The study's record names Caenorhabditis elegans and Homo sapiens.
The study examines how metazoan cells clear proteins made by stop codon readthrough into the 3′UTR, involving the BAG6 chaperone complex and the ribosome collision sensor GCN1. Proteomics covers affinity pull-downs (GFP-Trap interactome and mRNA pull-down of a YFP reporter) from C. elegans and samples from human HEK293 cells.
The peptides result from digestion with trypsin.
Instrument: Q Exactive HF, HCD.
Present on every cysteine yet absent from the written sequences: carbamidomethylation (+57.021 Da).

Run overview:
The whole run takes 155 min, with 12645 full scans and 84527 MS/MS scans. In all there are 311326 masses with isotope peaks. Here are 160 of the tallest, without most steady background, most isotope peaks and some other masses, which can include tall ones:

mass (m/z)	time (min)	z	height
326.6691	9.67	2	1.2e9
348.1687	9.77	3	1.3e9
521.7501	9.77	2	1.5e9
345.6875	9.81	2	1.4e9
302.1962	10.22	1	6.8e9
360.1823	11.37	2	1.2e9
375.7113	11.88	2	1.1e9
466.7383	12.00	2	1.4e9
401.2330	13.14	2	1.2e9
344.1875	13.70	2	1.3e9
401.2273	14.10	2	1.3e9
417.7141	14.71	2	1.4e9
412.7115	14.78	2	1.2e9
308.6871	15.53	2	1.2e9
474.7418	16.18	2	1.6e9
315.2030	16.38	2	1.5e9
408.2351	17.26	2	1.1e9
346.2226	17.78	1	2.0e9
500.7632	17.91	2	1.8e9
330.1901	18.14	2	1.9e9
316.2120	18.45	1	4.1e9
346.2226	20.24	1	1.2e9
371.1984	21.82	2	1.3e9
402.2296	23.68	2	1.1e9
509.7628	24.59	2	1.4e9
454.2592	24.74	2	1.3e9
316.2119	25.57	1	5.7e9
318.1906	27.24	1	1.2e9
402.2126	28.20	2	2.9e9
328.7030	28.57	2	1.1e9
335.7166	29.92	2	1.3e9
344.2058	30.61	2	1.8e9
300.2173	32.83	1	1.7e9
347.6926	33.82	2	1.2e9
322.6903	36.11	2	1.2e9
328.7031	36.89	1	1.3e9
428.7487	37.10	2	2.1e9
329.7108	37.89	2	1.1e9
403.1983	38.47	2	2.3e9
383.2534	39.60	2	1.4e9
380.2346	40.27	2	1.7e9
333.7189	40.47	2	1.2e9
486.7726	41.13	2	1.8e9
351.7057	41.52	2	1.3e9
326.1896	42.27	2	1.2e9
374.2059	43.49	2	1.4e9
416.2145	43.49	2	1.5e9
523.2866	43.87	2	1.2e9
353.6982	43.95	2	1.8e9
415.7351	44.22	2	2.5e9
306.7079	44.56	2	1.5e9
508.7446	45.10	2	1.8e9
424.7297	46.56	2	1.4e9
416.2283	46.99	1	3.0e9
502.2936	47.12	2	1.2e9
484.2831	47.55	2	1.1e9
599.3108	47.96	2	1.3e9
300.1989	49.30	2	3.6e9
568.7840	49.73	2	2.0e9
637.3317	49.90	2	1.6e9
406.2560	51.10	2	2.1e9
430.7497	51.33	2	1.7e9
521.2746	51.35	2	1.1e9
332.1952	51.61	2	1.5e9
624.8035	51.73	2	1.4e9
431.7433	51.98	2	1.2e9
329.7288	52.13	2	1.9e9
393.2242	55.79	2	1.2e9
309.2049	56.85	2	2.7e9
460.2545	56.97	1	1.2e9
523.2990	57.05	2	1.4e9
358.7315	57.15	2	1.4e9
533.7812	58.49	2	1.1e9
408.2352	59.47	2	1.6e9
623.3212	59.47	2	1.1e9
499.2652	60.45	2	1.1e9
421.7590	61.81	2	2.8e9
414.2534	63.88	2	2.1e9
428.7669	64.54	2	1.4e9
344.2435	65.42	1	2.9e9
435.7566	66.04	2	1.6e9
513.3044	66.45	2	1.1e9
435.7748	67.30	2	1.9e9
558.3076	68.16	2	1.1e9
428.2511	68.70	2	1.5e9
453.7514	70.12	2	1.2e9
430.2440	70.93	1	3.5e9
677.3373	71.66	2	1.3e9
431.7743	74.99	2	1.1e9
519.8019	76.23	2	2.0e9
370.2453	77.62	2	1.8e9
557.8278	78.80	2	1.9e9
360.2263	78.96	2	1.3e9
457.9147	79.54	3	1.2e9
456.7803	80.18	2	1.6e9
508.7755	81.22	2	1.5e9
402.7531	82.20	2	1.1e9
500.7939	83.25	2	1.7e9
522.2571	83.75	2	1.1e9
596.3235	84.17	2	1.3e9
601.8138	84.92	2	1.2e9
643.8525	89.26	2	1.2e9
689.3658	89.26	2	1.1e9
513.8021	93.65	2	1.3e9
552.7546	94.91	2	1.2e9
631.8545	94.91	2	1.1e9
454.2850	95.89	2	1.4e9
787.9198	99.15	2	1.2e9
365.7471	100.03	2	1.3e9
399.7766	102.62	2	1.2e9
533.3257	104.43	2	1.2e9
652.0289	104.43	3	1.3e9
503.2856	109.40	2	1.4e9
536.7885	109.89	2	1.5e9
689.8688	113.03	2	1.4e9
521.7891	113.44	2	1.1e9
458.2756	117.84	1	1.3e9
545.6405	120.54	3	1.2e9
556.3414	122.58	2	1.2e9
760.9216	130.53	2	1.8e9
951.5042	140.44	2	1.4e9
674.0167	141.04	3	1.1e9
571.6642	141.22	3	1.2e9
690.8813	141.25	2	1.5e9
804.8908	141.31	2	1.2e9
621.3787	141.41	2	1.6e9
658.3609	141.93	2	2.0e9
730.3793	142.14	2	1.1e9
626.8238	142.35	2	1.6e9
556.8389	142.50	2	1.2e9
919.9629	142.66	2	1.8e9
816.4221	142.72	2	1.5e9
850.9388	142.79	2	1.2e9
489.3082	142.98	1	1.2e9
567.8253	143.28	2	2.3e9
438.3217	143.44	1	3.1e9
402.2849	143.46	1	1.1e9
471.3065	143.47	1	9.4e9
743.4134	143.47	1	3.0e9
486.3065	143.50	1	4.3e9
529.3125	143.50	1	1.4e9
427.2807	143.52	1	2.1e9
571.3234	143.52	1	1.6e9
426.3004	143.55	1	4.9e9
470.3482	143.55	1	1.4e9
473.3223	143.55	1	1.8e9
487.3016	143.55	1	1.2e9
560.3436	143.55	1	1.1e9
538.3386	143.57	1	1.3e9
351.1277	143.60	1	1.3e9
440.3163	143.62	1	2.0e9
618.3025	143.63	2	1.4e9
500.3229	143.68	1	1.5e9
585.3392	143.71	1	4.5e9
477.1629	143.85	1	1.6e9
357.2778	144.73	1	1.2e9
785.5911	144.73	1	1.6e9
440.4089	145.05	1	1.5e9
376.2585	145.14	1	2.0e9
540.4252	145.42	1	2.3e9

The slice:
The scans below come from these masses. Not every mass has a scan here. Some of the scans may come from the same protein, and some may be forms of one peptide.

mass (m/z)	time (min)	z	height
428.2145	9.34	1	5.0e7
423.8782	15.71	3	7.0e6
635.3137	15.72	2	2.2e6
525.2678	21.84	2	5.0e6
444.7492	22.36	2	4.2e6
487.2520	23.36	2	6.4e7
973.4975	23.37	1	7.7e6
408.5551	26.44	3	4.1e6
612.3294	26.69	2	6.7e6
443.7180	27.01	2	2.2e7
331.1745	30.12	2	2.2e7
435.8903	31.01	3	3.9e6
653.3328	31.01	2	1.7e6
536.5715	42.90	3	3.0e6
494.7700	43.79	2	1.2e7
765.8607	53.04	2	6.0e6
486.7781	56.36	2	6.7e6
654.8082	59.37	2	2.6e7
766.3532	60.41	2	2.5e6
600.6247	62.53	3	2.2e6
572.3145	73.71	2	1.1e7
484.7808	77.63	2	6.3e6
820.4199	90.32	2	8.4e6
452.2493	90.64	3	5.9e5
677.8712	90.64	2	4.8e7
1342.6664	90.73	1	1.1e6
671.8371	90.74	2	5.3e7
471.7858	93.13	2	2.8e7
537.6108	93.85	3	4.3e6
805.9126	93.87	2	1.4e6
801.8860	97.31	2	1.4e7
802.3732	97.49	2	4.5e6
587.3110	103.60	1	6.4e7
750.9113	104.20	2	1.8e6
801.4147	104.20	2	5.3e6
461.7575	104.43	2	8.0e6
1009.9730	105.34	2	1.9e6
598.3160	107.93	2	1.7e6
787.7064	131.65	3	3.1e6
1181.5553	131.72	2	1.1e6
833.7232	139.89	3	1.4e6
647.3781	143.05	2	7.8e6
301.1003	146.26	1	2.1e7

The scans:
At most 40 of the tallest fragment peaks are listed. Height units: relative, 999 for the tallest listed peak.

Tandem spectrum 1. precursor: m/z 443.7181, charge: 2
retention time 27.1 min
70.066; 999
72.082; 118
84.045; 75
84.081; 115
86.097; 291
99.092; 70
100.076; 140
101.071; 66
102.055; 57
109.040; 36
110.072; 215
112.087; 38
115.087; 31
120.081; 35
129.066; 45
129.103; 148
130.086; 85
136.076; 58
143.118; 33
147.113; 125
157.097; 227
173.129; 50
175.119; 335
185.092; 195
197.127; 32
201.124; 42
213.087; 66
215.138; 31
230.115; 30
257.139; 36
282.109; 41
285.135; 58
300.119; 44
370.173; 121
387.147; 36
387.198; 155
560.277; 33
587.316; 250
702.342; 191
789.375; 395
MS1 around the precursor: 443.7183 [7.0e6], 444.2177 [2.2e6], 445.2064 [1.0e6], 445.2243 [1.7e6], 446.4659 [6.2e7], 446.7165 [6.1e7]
Peptide matches:
#1 PSDSLPDR (confident)
From: Phosphoprotein (C05C12.5, Q17648)
Explained peaks: imm. P = 70.066, imm. L/I = 86.097, imm. R-NH3 = 112.087, a2 = 157.097, internal-SL-CO = 173.129, y1 = 175.119, b2 = 185.092, internal-SL = 201.124, internal-PD = 213.087, b3-H2O = 282.109, b3 = 300.119, y3-NH3 = 370.173, b4 = 387.147, y3 = 387.198, y5 = 587.316, y6 = 702.342, y7 = 789.375

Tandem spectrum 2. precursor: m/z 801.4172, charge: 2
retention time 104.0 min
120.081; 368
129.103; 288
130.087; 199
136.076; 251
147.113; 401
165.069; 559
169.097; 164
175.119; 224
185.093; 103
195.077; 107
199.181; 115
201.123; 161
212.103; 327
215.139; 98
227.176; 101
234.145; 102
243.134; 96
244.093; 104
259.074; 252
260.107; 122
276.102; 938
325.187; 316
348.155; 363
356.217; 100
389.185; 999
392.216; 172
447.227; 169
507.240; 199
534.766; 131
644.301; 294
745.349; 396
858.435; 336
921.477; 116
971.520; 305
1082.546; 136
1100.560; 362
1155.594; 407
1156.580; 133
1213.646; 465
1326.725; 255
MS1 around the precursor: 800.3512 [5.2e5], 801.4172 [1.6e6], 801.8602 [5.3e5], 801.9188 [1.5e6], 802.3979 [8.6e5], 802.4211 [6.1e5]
Peptide matches:
#1 M(ox)QLLEIITHDGTSK (confident)
From: Trifunctional enzyme subunit alpha, mitochondrial (ech-1.2, Q9GYT0)
Explained peaks: y1-H2O = 129.103, y1-NH3 = 130.087, y1 = 147.113, internal-LL-CO = 199.181, b2-CH4SO = 212.103, internal-IT = 215.139, internal-LL = 227.176, y2 = 234.145, internal-LE = 243.134, b2-NH3 = 259.074, b2 = 276.102, b3-CH4SO = 325.187, internal-LLE = 356.217, b3 = 389.185, y4 = 392.216, y5 = 507.240, y6 = 644.301, y7 = 745.349, y8 = 858.435, y9 = 971.520, y10-H2O = 1082.546, y10 = 1100.560, y11 = 1213.646, y12 = 1326.725

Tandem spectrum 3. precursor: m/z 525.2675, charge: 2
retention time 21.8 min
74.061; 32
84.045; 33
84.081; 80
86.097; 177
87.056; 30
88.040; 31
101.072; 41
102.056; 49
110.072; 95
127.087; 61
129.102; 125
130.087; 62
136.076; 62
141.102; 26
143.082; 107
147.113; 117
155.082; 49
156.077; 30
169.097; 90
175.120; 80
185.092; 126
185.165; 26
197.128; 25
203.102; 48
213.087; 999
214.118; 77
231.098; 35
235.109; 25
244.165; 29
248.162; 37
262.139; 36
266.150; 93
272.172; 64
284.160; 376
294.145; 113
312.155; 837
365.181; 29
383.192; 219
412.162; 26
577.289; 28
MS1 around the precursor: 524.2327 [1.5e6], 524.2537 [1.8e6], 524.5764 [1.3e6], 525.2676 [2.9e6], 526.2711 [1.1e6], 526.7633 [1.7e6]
Peptide matches:
#1 ETLQAEETK with an M+1 precursor (probable)
From: Structural maintenance of chromosomes protein 3 (smc-3, B2FDA8)
Explained peaks: imm. T = 74.061, imm. E-H2O = 84.045, imm. K-NH3 = 84.081, imm. L/I = 86.097, imm. Q = 101.072, a1 = 102.056, y1-H2O = 129.102, y1-NH3 = 130.087, y1 = 147.113, a2 = 203.102, b2-H2O = 213.087, b2 = 231.098, y2 = 248.162, y5 = 577.289

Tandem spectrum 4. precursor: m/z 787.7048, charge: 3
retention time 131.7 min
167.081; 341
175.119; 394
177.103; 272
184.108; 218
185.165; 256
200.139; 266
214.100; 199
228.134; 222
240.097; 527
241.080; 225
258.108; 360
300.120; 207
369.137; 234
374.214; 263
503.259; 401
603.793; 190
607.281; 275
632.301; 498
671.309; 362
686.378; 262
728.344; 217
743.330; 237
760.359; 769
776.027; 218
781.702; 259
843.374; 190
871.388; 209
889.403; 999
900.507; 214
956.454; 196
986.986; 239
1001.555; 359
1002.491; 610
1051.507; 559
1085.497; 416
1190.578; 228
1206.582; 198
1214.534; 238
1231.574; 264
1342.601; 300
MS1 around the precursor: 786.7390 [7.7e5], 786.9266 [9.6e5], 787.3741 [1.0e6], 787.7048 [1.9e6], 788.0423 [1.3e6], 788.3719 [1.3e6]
Peptide matches:
#1 QMETVRDLEEQLEQEEQAR (confident)
From: Myosin-11 (nmy-1, Q20641)
Explained peaks: y1 = 175.119, internal-EQ-H2O = 240.097, internal-EQ = 258.108, y3 = 374.214, y4 = 503.259, b10-H2O^2 = 607.281, y5 = 632.301, b11-H2O^2 = 671.309, b6-NH3 = 728.344, y6-NH3 = 743.330, y6 = 760.359, precursor-H2O^3 = 781.702, b7-NH3 = 843.374, y7-H2O = 871.388, y7 = 889.403, b8-NH3 = 956.454, y16^2 = 986.986, y8 = 1002.491, y17^2 = 1051.507, b9-NH3 = 1085.497, b10-NH3 = 1214.534, b10 = 1231.574, b11-NH3 = 1342.601

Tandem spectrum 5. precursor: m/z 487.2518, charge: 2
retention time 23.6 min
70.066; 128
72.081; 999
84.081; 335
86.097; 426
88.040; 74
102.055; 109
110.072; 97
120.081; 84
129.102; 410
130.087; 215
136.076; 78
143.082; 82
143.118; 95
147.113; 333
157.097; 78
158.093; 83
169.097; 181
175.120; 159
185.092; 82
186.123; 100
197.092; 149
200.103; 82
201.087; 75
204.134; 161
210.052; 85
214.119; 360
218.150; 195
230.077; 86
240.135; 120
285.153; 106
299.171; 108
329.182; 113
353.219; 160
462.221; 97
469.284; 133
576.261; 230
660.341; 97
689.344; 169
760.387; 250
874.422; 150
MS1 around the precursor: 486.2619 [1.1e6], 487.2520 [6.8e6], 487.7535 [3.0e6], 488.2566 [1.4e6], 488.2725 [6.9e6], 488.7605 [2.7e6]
Peptide matches:
#1 VNALNDEAK (confident)
From: Fatty-acid and retinol-binding protein 1 (far-1, P34382)
Explained peaks: imm. V = 72.081, imm. K-NH3 = 84.081, imm. L/I = 86.097, imm. D = 88.040, imm. E = 102.055, y1-H2O = 129.102, y1-NH3 = 130.087, y1 = 147.113, a2 = 186.123, b2-NH3 = 197.092, internal-EA = 201.087, b2 = 214.119, y2 = 218.150, internal-ND = 230.077, b3 = 285.153, internal-NAL = 299.171, y3-H2O = 329.182, y4 = 462.221, y5 = 576.261, y6 = 689.344, y7 = 760.387, y8 = 874.422

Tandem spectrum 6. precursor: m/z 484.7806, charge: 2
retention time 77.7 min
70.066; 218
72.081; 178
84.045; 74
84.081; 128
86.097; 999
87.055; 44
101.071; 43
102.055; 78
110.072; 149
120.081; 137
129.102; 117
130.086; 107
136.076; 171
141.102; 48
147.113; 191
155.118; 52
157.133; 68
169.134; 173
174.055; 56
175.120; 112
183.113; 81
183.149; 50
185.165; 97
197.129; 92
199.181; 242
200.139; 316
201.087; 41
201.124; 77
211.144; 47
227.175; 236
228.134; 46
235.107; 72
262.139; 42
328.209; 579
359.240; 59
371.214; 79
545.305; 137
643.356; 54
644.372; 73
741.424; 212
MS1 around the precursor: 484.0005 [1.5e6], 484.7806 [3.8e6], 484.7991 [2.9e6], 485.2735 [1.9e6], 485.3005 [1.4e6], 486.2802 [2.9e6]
Peptide matches:
#1 NIPVADAIR (confident)
From: SLC (SoLute Carrier) homolog (CELE_F13G3.7, Q19422)
Explained peaks: imm. P = 70.066, imm. V = 72.081, imm. L/I = 86.097, a1 = 87.055, internal-PV-CO = 169.134, y1 = 175.120, internal-IP-CO = 183.149, internal-PV = 197.129, a2 = 200.139, internal-IP = 211.144, b2 = 228.134, y3 = 359.240, y7^2 = 371.214, y5 = 545.305, y6 = 644.372, y7 = 741.424

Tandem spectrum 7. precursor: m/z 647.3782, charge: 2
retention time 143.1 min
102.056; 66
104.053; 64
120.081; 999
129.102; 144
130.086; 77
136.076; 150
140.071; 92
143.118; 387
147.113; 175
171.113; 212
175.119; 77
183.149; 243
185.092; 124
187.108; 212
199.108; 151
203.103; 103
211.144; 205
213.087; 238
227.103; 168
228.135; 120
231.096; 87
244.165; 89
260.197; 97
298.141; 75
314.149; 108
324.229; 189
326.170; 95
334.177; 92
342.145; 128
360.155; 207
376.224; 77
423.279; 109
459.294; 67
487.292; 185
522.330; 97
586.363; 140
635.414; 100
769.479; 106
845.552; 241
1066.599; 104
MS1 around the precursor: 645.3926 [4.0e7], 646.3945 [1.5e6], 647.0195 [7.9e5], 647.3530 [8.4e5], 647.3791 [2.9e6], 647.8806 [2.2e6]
Peptide matches:
#1 ETFAPILYVLK (confident)
From: Putative aldehyde dehydrogenase family 7 member A1 homolog (alh-9, P46562)
Explained peaks: a1 = 102.056, imm. F = 120.081, y1-H2O = 129.102, y1-NH3 = 130.086, imm. Y = 136.076, y1 = 147.113, internal-PI-CO = 183.149, a2 = 203.103, internal-PI = 211.144, b2-H2O = 213.087, b2 = 231.096, y2 = 260.197, internal-PIL = 324.229, b3-H2O = 360.155, internal-LYV = 376.224, y7^2 = 423.279, internal-PILY = 487.292, y4 = 522.330, internal-PILYV = 586.363, y5 = 635.414, y7 = 845.552

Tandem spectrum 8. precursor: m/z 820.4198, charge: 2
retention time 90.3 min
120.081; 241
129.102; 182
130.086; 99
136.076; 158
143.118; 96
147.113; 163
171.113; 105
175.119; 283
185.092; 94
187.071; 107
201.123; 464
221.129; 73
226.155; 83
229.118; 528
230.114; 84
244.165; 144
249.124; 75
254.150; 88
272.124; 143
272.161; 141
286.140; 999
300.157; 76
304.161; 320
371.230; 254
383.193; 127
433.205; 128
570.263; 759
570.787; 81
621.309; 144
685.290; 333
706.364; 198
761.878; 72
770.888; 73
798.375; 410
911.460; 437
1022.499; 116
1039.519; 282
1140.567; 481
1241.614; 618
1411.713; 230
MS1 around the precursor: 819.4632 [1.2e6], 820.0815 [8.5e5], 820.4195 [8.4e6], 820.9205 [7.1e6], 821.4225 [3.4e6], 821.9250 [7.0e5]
Peptide matches:
#1 VEGLTTQLLDHEER (confident)
From: Myosin-11 (nmy-1, Q20641)
Explained peaks: internal-GL-CO = 143.118, internal-GL = 171.113, y1 = 175.119, internal-EG = 187.071, a2 = 201.123, b2 = 229.118, internal-TQ = 230.114, internal-GLT-H2O = 254.150, internal-GLT = 272.161, b3 = 286.140, internal-EGL = 300.157, y2 = 304.161, y3 = 433.205, y4 = 570.263, y9^2 = 570.787, y10^2 = 621.309, y5 = 685.290, y12^2 = 706.364, y13-H2O^2 = 761.878, y13^2 = 770.888, y6 = 798.375, y7 = 911.460, y8-NH3 = 1022.499, y8 = 1039.519, y9 = 1140.567, y10 = 1241.614, y12 = 1411.713

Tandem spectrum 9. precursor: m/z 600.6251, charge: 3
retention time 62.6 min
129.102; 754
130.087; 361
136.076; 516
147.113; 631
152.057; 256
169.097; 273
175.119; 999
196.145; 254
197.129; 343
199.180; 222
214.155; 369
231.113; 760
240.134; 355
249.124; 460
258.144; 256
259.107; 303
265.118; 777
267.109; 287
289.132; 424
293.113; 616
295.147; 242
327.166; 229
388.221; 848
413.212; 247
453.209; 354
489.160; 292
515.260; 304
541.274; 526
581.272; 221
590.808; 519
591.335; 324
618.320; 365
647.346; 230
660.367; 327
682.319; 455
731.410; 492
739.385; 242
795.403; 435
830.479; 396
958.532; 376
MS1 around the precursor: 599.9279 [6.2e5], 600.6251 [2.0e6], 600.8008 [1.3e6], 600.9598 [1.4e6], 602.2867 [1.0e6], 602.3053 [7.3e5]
Peptide matches:
#1 EFDDLVARDPSAAHEK (probable)
From: Small-subunit processome (CELE_F27C1.6, P91280)
Explained peaks: y1-H2O = 129.102, y1-NH3 = 130.087, y1 = 147.113, a2 = 249.124, y2-H2O = 258.144, b2-H2O = 259.107, internal-PSAA = 327.166, y3 = 413.212, b4-H2O = 489.160, y10^2 = 541.274, y11^2 = 590.808, y12^2 = 647.346, y7 = 739.385

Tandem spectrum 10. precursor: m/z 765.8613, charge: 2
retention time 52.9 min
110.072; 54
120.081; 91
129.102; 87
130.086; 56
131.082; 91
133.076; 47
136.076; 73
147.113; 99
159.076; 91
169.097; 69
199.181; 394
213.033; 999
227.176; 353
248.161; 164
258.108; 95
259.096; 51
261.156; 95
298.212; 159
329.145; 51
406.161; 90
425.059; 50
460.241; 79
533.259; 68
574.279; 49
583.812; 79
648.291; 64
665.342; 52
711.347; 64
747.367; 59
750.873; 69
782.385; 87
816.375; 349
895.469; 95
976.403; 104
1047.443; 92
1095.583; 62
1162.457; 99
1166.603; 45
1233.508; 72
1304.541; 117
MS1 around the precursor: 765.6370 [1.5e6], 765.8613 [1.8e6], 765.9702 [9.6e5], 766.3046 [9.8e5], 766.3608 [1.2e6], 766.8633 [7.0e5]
Peptide matches:
#1 LLAADACPADEQEK (confident)
From: Papilin (mig-6, O76840)
Explained peaks: y1-H2O = 129.102, y1-NH3 = 130.086, y1 = 147.113, internal-PA = 169.097, a2 = 199.181, b2 = 227.176, internal-EQ = 258.108, b3 = 298.212, internal-AADA = 329.145, y4 = 533.259, y5 = 648.291, y7 = 816.375, y8 = 976.403, y9 = 1047.443, y10 = 1162.457, y11 = 1233.508, y12 = 1304.541

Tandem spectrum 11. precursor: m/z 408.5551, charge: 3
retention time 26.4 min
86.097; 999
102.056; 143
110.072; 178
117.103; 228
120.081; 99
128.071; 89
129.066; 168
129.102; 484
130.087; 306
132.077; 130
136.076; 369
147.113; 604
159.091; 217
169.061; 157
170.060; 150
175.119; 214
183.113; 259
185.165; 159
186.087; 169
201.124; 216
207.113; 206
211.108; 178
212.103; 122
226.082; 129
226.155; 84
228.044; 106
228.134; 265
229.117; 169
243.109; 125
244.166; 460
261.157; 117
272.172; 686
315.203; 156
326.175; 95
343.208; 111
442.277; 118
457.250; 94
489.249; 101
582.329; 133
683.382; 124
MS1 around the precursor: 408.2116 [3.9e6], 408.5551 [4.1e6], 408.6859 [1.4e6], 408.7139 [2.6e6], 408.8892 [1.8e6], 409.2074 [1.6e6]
Peptide matches:
#1 GQNQIATHLNK (probable)
From: Trifunctional enzyme subunit alpha, mitochondrial (ech-1.2, Q9GYT0)
Explained peaks: imm. L/I = 86.097, imm. H = 110.072, y1-H2O = 129.102, y1-NH3 = 130.087, y1 = 147.113, b2-NH3 = 169.061, b2 = 186.087, y2 = 261.157, y6 = 683.382

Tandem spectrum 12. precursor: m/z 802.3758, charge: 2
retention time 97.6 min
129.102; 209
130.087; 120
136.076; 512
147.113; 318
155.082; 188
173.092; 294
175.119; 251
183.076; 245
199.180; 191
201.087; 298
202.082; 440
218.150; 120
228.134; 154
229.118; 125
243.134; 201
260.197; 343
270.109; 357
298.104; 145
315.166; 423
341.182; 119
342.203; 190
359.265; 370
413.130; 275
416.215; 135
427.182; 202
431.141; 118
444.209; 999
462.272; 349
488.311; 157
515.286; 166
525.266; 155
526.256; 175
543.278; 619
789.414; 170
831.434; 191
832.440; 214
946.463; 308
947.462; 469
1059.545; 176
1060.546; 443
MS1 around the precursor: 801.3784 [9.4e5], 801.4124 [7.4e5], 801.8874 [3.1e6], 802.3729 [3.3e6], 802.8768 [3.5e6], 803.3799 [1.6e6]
Peptide matches: unidentified

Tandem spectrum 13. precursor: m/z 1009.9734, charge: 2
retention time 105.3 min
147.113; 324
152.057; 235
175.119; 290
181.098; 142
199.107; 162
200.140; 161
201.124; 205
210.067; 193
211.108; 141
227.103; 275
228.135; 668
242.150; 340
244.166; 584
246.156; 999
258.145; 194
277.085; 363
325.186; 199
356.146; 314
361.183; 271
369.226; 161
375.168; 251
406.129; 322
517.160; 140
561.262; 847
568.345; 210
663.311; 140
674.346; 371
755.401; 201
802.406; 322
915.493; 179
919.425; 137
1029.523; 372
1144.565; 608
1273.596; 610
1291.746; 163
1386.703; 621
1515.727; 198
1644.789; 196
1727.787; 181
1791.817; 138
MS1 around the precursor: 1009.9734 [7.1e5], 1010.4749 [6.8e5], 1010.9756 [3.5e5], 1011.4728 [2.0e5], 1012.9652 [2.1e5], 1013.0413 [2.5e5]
Peptide matches:
#1 VQM(ox)EELEDNLQIAEDAR (confident)
From: Myosin-11 (nmy-1, Q20641)
Explained peaks: y1 = 175.119, a2 = 200.140, b2-NH3 = 211.108, b2 = 228.135, internal-LQ = 242.150, y2 = 246.156, internal-M(ox)E = 277.085, y3 = 361.183, b3 = 375.168, internal-M(ox)EE = 406.129, y5 = 561.262, y6 = 674.346, y7 = 802.406, y8 = 915.493, y9 = 1029.523, y10 = 1144.565, y11 = 1273.596, y12 = 1386.703, y13 = 1515.727, y14 = 1644.789, y15 = 1791.817

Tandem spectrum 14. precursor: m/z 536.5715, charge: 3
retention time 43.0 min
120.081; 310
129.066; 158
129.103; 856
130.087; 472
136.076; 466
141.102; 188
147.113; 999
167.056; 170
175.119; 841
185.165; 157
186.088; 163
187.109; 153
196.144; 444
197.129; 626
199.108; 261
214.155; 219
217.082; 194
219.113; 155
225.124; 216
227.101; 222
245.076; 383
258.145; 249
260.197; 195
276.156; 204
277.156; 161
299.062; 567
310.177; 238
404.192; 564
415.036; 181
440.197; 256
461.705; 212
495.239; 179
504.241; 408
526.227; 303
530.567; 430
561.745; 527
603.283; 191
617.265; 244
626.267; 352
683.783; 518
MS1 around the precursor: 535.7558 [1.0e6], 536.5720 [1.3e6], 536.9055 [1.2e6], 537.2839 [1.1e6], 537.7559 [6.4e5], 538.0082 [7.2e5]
Peptide matches:
#1 QLDEAEDEMSRER (confident)
From: Myosin-11 (nmy-1, Q20641)
Explained peaks: y1 = 175.119, a2 = 214.155, b2-NH3 = 225.124, y6^2 = 404.192, y7^2 = 461.705, y8^2 = 526.227, precursor-H2O^3 = 530.567, y9^2 = 561.745, y10-H2O^2 = 617.265, y10^2 = 626.267, y11^2 = 683.783

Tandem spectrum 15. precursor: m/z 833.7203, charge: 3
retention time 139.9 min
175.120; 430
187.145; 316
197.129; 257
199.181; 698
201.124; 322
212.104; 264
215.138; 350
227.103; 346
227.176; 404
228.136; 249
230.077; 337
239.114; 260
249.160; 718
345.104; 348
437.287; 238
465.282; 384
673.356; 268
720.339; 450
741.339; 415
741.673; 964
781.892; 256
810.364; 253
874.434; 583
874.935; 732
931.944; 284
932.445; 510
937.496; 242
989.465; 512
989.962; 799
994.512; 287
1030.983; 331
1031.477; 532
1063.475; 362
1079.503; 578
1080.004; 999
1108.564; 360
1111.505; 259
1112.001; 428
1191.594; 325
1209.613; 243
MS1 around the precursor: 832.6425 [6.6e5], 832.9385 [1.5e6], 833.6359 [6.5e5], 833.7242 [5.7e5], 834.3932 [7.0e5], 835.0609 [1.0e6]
Peptide matches:
#1 IYPM(ox)DDWTDRINNCLTEIGR with an M+1 precursor (likely)
#2 IYP(ox)MDDWTDRINNCLTEIGR with an M+1 precursor (unlikely)
#3 IYPM(ox)DDWTDRIN(deam)NCLTEIGR (unlikely)
From: Alternative N-terminal open reading frame of ZYX-1 (azyx-1, A0A9J5HVW4)
Explained peaks (best match): y1 = 175.120, a2 = 249.160, y11^2 = 673.356, y18^3 = 741.339, y18^3 M+1 = 741.673, y14^2 = 874.434, y14^2 M+1 = 874.935, y15^2 = 931.944, y15^2 M+1 = 932.445, y16^2 = 989.465, y16^2 M+1 = 989.962, y18-CH4SO^2 = 1079.503, y18-CH4SO^2 M+1 = 1080.004, y18^2 = 1111.505, y18^2 M+1 = 1112.001

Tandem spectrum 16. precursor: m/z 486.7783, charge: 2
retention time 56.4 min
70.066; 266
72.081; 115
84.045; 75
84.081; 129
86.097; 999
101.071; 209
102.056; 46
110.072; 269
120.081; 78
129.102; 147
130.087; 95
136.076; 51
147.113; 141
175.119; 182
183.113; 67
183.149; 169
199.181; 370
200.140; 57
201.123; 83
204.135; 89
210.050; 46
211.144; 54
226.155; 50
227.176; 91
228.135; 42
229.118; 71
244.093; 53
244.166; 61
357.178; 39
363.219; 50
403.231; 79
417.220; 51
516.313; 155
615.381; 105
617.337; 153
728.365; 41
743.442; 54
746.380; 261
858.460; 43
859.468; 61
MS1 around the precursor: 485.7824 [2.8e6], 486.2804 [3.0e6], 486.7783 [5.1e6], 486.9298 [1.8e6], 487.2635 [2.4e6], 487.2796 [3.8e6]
Peptide matches:
#1 LDQVIVER with an M+1 precursor (probable)
From: Myosin-11 (nmy-1, Q20641)
Explained peaks: imm. V = 72.081, imm. E-H2O = 84.045, imm. L/I = 86.097, imm. Q = 101.071, imm. E = 102.056, y1 = 175.119, a2 = 201.123, b2 = 229.118, b3 = 357.178, y6-H2O^2 = 363.219, y3 = 403.231, y4 = 516.313, y5 = 615.381, y6 = 743.442, y7 = 858.460, y7 M+1 = 859.468

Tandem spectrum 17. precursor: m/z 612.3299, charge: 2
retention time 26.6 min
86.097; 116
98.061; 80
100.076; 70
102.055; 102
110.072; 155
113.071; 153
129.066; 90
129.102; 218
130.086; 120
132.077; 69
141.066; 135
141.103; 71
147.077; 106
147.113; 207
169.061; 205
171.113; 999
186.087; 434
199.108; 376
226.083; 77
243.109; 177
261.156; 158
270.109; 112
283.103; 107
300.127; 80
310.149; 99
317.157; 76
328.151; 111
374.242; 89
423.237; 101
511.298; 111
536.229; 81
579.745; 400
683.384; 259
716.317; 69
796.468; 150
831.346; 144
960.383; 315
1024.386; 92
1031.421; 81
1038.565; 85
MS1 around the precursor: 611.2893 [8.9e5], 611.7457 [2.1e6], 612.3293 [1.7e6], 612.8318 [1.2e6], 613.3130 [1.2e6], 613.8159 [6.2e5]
Same neutral mass as scan 11, at another charge and at about the same time. Recurring here: that scan's b2, y1, y2 and y6.
Peptide matches:
#1 GQNQIATHLNK (confident)
From: Trifunctional enzyme subunit alpha, mitochondrial (ech-1.2, Q9GYT0)
Explained peaks: imm. L/I = 86.097, imm. H = 110.072, y1-H2O = 129.102, y1-NH3 = 130.086, y1 = 147.113, b2-NH3 = 169.061, b2 = 186.087, y2 = 261.156, b3-NH3 = 283.103, b3 = 300.127, internal-ATH = 310.149, y3 = 374.242, internal-IATH = 423.237, y4 = 511.298, y6 = 683.384, y7 = 796.468, y9 = 1038.565

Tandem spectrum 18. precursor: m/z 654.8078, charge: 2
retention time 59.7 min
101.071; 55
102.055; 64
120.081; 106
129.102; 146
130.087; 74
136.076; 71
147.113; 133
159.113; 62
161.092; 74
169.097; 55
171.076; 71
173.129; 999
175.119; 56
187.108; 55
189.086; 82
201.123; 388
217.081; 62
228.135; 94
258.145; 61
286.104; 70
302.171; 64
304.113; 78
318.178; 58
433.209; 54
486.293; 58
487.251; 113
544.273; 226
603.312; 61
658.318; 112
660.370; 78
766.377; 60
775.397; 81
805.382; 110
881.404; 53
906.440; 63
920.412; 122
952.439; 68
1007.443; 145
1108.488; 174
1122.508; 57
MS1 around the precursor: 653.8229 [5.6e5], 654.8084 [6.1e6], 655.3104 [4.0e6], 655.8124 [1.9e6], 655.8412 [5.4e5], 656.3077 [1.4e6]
Peptide matches:
#1 VSSEMDTAIEAR (probable)
From: SLC (SoLute Carrier) homolog (CELE_F13G3.7, Q19422)
Explained peaks: imm. E = 102.055, a2 = 159.113, b2-H2O = 169.097, y1 = 175.119, b2 = 187.108, y6 = 660.370, y7 = 775.397, y8 = 906.440, y10 = 1122.508

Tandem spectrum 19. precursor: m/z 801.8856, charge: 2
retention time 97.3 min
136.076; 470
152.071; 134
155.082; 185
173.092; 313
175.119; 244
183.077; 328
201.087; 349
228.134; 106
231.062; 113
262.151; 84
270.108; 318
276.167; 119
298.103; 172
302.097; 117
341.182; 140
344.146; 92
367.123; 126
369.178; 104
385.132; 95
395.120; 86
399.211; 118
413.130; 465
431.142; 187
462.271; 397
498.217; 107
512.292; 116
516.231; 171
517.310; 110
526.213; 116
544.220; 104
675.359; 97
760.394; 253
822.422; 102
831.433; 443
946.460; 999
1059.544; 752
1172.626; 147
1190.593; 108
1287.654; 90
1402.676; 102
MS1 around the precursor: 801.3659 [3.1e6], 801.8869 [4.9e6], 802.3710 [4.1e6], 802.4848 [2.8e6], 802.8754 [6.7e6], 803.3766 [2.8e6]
Peptide matches:
#1 EADDLLDANEQLTR (confident)
From: Myosin-11 (nmy-1, Q20641)
Explained peaks: a2 = 173.092, y1 = 175.119, b2-H2O = 183.077, b2 = 201.087, internal-DD = 231.062, y2 = 276.167, b3-H2O = 298.103, internal-ADD = 302.097, internal-DDL = 344.146, b4-H2O = 413.130, b4 = 431.142, a5 = 516.231, y4 = 517.310, b5-H2O = 526.213, b5 = 544.220, y6 = 760.394, y7 = 831.433, y8 = 946.460, y9 = 1059.544, y10 = 1172.626, y11 = 1287.654, y12 = 1402.676

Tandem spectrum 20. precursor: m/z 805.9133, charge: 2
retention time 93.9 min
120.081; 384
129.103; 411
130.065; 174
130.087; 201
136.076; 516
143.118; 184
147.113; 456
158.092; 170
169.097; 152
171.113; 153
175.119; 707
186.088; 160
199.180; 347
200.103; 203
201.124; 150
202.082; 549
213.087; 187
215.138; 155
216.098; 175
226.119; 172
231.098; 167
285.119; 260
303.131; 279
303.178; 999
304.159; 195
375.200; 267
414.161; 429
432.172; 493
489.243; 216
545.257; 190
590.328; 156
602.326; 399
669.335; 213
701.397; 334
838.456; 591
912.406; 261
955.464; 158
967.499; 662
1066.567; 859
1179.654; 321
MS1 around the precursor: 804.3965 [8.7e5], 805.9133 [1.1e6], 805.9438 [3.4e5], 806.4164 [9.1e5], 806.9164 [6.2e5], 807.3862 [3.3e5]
Peptide matches:
#1 SNTEIVEHVLADGAR (confident)
From: Armadillo repeat-containing protein 4 (CELE_Y57A10A.27, Q9U210)
Explained peaks: y1-NH3 = 158.092, y1 = 175.119, b2 = 202.082, internal-TE-H2O = 213.087, internal-NT = 216.098, internal-TE = 231.098, b3-H2O = 285.119, b3 = 303.131, y3 = 303.178, b4-H2O = 414.161, b4 = 432.172, y5 = 489.243, b5 = 545.257, y11^2 = 590.328, y6 = 602.326, y7 = 701.397, y8 = 838.456, y9 = 967.499, y10 = 1066.567, y11 = 1179.654

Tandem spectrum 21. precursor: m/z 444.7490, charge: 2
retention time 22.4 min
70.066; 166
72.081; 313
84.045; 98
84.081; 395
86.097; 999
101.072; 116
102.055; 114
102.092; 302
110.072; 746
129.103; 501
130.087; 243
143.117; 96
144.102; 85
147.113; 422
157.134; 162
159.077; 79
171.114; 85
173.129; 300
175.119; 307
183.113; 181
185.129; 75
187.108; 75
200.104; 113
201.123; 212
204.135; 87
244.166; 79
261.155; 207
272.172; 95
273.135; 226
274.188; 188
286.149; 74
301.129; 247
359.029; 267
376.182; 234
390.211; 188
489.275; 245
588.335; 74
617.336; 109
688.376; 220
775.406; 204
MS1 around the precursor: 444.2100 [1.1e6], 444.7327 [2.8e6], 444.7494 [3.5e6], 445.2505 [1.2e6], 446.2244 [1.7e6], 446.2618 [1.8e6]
Peptide matches:
#1 LSAQVSQR (confident)
From: Tyrosine--tRNA ligase (yars-1, G5ED95)
Explained peaks: imm. V = 72.081, imm. Q-NH3 = 84.045, imm. L/I = 86.097, imm. Q = 101.072, a2 = 173.129, y1 = 175.119, b2-H2O = 183.113, b2 = 201.123, a3 = 244.166, y2-NH3 = 286.149, y3 = 390.211, y4 = 489.275, y5 = 617.336, y6 = 688.376, y7 = 775.406

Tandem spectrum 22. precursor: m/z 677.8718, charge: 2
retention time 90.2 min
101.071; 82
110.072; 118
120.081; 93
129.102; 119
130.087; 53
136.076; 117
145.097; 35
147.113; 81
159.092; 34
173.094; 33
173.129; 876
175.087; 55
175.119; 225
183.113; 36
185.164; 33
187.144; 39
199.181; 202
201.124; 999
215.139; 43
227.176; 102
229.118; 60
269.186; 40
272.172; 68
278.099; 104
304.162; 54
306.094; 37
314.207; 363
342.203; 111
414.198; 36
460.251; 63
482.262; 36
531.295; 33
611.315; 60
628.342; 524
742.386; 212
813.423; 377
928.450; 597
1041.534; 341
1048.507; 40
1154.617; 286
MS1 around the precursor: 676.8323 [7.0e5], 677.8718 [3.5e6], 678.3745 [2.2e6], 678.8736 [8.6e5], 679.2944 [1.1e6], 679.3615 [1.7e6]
Peptide matches:
#1 TVLLDANPAGVER (confident)
From: Trifunctional enzyme subunit alpha, mitochondrial (ech-1.2, Q9GYT0)
Explained peaks: a2 = 173.129, y1 = 175.119, b2-H2O = 183.113, internal-LL-CO = 199.181, b2 = 201.124, internal-LL = 227.176, internal-LD = 229.118, y2 = 304.162, b3 = 314.207, internal-LLD = 342.203, internal-LDAN = 414.198, y4 = 460.251, y5 = 531.295, y6-NH3 = 611.315, y6 = 628.342, y7 = 742.386, y8 = 813.423, y9 = 928.450, y10 = 1041.534, y11 = 1154.617

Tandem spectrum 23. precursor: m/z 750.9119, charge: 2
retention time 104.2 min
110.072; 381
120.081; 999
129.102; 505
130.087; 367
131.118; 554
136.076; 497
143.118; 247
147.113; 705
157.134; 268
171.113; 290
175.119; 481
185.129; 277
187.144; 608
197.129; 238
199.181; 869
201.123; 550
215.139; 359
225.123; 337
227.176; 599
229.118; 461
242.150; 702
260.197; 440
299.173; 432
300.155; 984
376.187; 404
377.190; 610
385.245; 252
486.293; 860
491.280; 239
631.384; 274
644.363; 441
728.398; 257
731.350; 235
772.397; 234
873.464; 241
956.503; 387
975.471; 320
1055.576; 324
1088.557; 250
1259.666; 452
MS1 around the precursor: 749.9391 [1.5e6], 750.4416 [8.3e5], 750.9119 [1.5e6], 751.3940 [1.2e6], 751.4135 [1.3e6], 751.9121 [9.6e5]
Peptide matches:
#1 IQGFVEVNQPELK (confident)
From: NTF2 domain-containing protein (CELE_T04D3.1, O18697)
Explained peaks: imm. F = 120.081, y1-H2O = 129.102, y1-NH3 = 130.087, y1 = 147.113, b2-NH3 = 225.123, b2 = 242.150, y2 = 260.197, b3 = 299.173, internal-FVE = 376.187, y4 = 486.293, y6 = 728.398, y8 = 956.503, y9 = 1055.576, y11 = 1259.666

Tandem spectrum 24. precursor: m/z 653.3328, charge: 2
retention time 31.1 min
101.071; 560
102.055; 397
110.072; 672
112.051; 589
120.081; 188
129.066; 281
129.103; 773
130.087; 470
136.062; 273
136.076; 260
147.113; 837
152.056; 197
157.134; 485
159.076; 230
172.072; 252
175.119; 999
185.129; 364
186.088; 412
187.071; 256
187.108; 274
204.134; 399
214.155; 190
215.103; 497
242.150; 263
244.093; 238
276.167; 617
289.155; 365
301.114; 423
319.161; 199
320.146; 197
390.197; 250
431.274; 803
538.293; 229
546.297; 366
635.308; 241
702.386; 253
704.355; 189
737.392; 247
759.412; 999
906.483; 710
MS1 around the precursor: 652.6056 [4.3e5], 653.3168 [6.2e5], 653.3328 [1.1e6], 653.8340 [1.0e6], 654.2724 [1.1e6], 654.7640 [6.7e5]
Peptide matches:
#1 VDGQFGGVDQRK (confident)
From: Tyrosine--tRNA ligase (yars-1, G5ED95)
Explained peaks: imm. Q = 101.071, imm. F = 120.081, y1-H2O = 129.103, y1-NH3 = 130.087, y1 = 147.113, a2 = 187.108, b2 = 215.103, internal-DGQ = 301.114, y3 = 431.274, y4 = 546.297, y6 = 702.386, y7 = 759.412, y8 = 906.483

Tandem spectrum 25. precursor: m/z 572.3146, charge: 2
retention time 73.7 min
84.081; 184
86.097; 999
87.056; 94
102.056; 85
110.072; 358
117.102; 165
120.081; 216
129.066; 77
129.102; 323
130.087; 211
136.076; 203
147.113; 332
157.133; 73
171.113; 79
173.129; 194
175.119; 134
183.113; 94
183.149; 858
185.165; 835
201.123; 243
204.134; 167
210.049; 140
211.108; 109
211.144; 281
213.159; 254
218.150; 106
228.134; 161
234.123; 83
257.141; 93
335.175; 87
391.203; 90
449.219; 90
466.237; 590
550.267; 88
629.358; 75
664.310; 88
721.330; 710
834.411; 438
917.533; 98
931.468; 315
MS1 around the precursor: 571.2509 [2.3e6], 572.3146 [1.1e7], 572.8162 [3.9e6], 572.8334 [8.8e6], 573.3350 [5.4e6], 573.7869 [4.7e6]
Peptide matches:
#1 VLPLGNTNMGK (confident)
From: Probable actin-related protein 2/3 complex subunit 3 (arx-5, Q9XWV3)
Explained peaks: imm. K-NH3 = 84.081, imm. L/I = 86.097, imm. N = 87.056, y1-H2O = 129.102, y1-NH3 = 130.087, y1 = 147.113, internal-LG = 171.113, internal-LP-CO = 183.149, a2 = 185.165, y2 = 204.134, internal-LP = 211.144, b2 = 213.159, y3 = 335.175, y4 = 449.219, y9^2 = 466.237, y5 = 550.267, y6 = 664.310, y7 = 721.330, y8 = 834.411, y9 = 931.468

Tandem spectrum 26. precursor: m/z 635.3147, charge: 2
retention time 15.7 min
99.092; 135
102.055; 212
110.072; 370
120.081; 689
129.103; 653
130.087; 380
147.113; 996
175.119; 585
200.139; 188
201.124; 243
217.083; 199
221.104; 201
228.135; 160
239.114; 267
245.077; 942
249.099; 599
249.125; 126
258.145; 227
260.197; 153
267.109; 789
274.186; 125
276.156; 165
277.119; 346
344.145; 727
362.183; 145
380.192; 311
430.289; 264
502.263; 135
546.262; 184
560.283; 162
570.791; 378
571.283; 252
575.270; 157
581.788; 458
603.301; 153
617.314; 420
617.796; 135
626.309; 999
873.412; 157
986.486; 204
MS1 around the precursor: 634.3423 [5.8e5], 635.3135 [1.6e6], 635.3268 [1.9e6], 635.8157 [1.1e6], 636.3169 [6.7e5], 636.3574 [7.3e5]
Peptide matches:
#1 EHLEESDRVR (confident)
From: Myosin-11 (nmy-1, Q20641)
Explained peaks: a1 = 102.055, imm. H = 110.072, y1 = 175.119, a2 = 239.114, b2-H2O = 249.099, b2 = 267.109, y2 = 274.186, b3-H2O = 362.183, b3 = 380.192, y3 = 430.289, y8^2 = 502.263, y9^2 = 570.791, precursor-H2O^2 = 626.309, y7-NH3 = 873.412, y8-NH3 = 986.486

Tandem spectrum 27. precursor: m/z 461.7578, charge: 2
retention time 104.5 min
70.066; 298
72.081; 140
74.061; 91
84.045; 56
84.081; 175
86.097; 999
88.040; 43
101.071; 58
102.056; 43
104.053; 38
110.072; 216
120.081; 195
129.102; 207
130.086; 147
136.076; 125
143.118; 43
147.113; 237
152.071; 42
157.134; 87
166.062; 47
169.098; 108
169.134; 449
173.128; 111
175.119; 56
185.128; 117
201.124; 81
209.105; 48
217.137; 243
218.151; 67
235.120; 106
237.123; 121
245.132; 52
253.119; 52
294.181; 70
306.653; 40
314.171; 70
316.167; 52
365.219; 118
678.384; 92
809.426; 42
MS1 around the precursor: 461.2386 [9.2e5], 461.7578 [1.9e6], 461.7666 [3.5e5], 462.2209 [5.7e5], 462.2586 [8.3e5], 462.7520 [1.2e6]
Peptide matches:
#1 LMALEFAK (confident)
From: DeHydrogenases, Short chain (dhs-19, Q22392)
Explained peaks: imm. E-H2O = 84.045, imm. K-NH3 = 84.081, imm. L/I = 86.097, imm. E = 102.056, imm. M = 104.053, imm. F = 120.081, y1-H2O = 129.102, y1-NH3 = 130.086, y1 = 147.113, internal-AL-CO = 157.134, internal-AL = 185.128, y2-NH3 = 201.124, a2 = 217.137, y2 = 218.151, b2 = 245.132, internal-ALE = 314.171, b3 = 316.167, y3 = 365.219, y6 = 678.384, y7 = 809.426

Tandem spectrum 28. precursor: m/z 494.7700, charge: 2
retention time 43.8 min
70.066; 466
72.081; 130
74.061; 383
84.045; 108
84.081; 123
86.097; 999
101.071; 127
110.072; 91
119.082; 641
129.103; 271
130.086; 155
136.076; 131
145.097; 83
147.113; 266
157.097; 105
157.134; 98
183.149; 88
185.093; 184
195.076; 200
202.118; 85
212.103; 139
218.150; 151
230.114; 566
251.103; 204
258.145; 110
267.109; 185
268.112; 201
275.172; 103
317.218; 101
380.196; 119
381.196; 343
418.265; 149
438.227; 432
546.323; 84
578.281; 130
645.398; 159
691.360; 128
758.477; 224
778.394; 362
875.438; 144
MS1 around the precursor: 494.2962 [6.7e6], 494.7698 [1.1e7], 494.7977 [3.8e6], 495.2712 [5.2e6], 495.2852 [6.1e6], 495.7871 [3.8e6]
Peptide matches:
#1 IPSLSSEQK (confident)
From: Tyrosine--tRNA ligase (yars-1, G5ED95)
Explained peaks: imm. P = 70.066, imm. E-H2O = 84.045, imm. K-NH3 = 84.081, imm. L/I = 86.097, imm. Q = 101.071, y1-H2O = 129.103, y1-NH3 = 130.086, y1 = 147.113, a2 = 183.149, y2-NH3 = 258.145, y2 = 275.172, y8^2 = 438.227, y5 = 578.281, y6 = 691.360, y7 = 778.394, y8 = 875.438
Likely co-fragmented peptide: TQLVQTVAK/2 at m/z 494.30, with y2 = 218.150, b2 = 230.114, y3 = 317.218, y4 = 418.265, y5 = 546.323, y7 = 758.477

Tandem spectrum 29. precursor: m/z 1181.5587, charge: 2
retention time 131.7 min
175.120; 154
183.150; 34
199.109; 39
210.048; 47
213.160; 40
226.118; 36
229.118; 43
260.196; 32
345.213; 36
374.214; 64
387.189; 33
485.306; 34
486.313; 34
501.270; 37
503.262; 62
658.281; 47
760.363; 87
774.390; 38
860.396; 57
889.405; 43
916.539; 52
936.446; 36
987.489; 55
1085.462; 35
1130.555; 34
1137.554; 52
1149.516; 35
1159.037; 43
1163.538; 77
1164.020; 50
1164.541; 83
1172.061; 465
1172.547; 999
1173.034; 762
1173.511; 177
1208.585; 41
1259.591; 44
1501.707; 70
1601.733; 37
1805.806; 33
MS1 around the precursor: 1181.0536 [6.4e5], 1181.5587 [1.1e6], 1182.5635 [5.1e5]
Peptide matches:
#1 QMETVRDLEEQLEQEEQAR with an M+1 precursor (confident)
From: Myosin-11 (nmy-1, Q20641)
Explained peaks: y1 = 175.120, internal-DL = 229.118, y3 = 374.214, y4 = 503.262, y6 = 760.363, b7 = 860.396, y7 = 889.405, y15^2 = 936.446, y9 = 1130.555, precursor-H2O^2 = 1172.061, precursor-NH3^2 = 1172.547, y10 = 1259.591, y12 = 1501.707, b13 = 1601.733

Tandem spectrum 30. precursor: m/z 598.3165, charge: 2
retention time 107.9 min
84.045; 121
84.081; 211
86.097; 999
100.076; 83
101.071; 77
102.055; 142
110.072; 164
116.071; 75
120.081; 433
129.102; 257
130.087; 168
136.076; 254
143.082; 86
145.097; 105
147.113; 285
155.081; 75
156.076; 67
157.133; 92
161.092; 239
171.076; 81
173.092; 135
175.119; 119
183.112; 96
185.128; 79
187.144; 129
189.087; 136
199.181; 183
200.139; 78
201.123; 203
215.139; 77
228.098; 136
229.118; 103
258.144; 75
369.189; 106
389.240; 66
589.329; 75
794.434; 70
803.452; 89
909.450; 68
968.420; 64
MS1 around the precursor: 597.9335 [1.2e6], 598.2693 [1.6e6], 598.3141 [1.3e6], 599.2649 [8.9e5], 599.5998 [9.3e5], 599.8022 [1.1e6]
Peptide matches:
#1 TSGFTLAELEK (confident)
From: Peroxisomal ATPase PEX1 (prx-6, G5EFR8)
Explained peaks: imm. E-H2O = 84.045, imm. K-NH3 = 84.081, imm. L/I = 86.097, imm. E = 102.055, imm. F = 120.081, y1-H2O = 129.102, y1-NH3 = 130.087, y1 = 147.113, internal-LA-CO = 157.133, a2 = 161.092, b2-H2O = 171.076, internal-LA = 185.128, internal-TL-CO = 187.144, b2 = 189.087, internal-TL = 215.139, b3-H2O = 228.098, y2-H2O = 258.144, y3 = 389.240, y7 = 803.452

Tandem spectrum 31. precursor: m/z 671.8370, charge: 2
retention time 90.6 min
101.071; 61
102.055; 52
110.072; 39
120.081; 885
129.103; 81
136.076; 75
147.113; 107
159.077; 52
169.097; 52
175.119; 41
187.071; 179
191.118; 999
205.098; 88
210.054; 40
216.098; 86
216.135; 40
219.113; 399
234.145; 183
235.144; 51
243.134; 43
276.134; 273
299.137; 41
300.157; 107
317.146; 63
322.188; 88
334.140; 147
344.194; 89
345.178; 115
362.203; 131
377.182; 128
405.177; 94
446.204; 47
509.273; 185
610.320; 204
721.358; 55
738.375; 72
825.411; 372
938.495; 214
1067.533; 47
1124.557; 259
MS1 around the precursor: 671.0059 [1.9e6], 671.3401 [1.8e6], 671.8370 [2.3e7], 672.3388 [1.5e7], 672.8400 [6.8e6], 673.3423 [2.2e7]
Peptide matches:
#1 AFGELSQTFQSK (confident)
From: Trifunctional enzyme subunit alpha, mitochondrial (ech-1.2, Q9GYT0)
Explained peaks: imm. Q = 101.071, imm. E = 102.055, imm. F = 120.081, y1-H2O = 129.103, y1 = 147.113, internal-GE-CO = 159.077, internal-GE = 187.071, a2 = 191.118, internal-FG = 205.098, internal-SQ = 216.098, y2-H2O = 216.135, b2 = 219.113, y2 = 234.145, internal-EL = 243.134, b3 = 276.134, internal-SQT-H2O = 299.137, internal-GEL = 300.157, internal-SQT = 317.146, internal-FGE = 334.140, y3-H2O = 344.194, y3-NH3 = 345.178, y3 = 362.203, a4 = 377.182, b4 = 405.177, y4 = 509.273, y5 = 610.320, y6-NH3 = 721.358, y6 = 738.375, y7 = 825.411, y8 = 938.495, y9 = 1067.533, y10 = 1124.557

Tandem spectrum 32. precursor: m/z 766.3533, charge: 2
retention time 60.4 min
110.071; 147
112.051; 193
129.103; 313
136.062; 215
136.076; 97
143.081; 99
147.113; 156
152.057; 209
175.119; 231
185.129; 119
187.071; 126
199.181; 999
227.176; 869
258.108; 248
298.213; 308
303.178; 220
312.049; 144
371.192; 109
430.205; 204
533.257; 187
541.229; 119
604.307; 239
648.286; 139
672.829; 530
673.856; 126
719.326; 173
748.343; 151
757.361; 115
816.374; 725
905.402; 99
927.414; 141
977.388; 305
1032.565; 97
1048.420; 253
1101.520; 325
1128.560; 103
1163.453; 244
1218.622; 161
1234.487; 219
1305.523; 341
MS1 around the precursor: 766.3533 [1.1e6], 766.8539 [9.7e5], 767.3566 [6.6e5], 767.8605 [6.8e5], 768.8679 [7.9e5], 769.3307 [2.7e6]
Peptide matches: no confident match

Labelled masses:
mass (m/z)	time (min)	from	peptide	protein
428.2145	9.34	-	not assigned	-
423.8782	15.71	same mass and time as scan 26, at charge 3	EHLEESDRVR	nmy-1
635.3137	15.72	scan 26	EHLEESDRVR	nmy-1
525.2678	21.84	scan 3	ETLQAEETK with an M+1 precursor	smc-3
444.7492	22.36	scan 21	LSAQVSQR	yars-1
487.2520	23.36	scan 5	VNALNDEAK	far-1
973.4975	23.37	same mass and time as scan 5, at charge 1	VNALNDEAK	far-1
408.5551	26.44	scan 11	GQNQIATHLNK	ech-1.2
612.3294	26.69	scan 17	GQNQIATHLNK	ech-1.2
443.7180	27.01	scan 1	PSDSLPDR	C05C12.5
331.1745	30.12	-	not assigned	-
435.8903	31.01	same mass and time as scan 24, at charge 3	VDGQFGGVDQRK	yars-1
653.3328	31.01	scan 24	VDGQFGGVDQRK	yars-1
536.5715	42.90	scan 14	QLDEAEDEMSRER	nmy-1
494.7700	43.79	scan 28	IPSLSSEQK	yars-1
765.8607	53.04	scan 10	LLAADACPADEQEK	mig-6
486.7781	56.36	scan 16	LDQVIVER with an M+1 precursor	nmy-1
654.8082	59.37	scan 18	VSSEMDTAIEAR	SLC (SoLute Carrier) homolog (Q19422)
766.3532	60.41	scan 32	not assigned	-
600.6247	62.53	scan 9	EFDDLVARDPSAAHEK	Small-subunit processome (P91280)
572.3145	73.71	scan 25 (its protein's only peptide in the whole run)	VLPLGNTNMGK	arx-5 (rests on one peptide)
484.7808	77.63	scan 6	NIPVADAIR	SLC (SoLute Carrier) homolog (Q19422)
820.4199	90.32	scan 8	VEGLTTQLLDHEER	nmy-1
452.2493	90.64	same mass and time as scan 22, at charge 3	TVLLDANPAGVER	ech-1.2
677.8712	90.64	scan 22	TVLLDANPAGVER	ech-1.2
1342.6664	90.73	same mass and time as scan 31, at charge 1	AFGELSQTFQSK	ech-1.2
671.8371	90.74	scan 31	AFGELSQTFQSK	ech-1.2
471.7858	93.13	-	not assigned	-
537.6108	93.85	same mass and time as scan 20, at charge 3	SNTEIVEHVLADGAR	Armadillo repeat-containing protein 4 (Q9U210)
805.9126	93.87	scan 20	SNTEIVEHVLADGAR	Armadillo repeat-containing protein 4 (Q9U210)
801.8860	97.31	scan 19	EADDLLDANEQLTR	nmy-1
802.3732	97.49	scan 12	not assigned	-
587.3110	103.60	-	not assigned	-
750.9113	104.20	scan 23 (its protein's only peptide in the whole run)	IQGFVEVNQPELK	NTF2 domain-containing protein (O18697) (rests on one peptide)
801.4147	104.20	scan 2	M(ox)QLLEIITHDGTSK	ech-1.2
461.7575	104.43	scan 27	LMALEFAK	dhs-19
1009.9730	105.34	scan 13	VQM(ox)EELEDNLQIAEDAR	nmy-1
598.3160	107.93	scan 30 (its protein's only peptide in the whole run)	TSGFTLAELEK	prx-6 (rests on one peptide)
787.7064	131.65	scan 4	QMETVRDLEEQLEQEEQAR	nmy-1
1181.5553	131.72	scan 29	QMETVRDLEEQLEQEEQAR with an M+1 precursor	nmy-1
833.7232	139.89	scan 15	IYPM(ox)DDWTDRINNCLTEIGR with an M+1 precursor (modification uncertain)	azyx-1
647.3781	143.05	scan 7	ETFAPILYVLK	alh-9
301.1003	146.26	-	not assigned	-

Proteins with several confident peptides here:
- Scans 2, 11, 17, 22 and 31: 4 peptides of Trifunctional enzyme subunit alpha, mitochondrial (ech-1.2, Q9GYT0). These scans cover residues 344-355, 404-427 and 523-536 of its 781 residues.
- Scans 4, 8, 13, 14, 16, 19, 26 and 29: 7 peptides of Myosin-11 (nmy-1, Q20641). These scans cover residues 881-888, 947-965, 1007-1020, 1494-1503, 1543-1559, 1879-1891 and 1900-1913 of its 1963 residues.
- Scans 6 and 18: 2 peptides of SLC (SoLute Carrier) homolog (CELE_F13G3.7, Q19422). These scans cover residues 10-21 and 190-198 of its 373 residues.
- Scans 21, 24 and 28: 3 peptides of Tyrosine--tRNA ligase (yars-1, G5ED95). These scans cover residues 147-154, 190-201 and 365-373 of its 722 residues.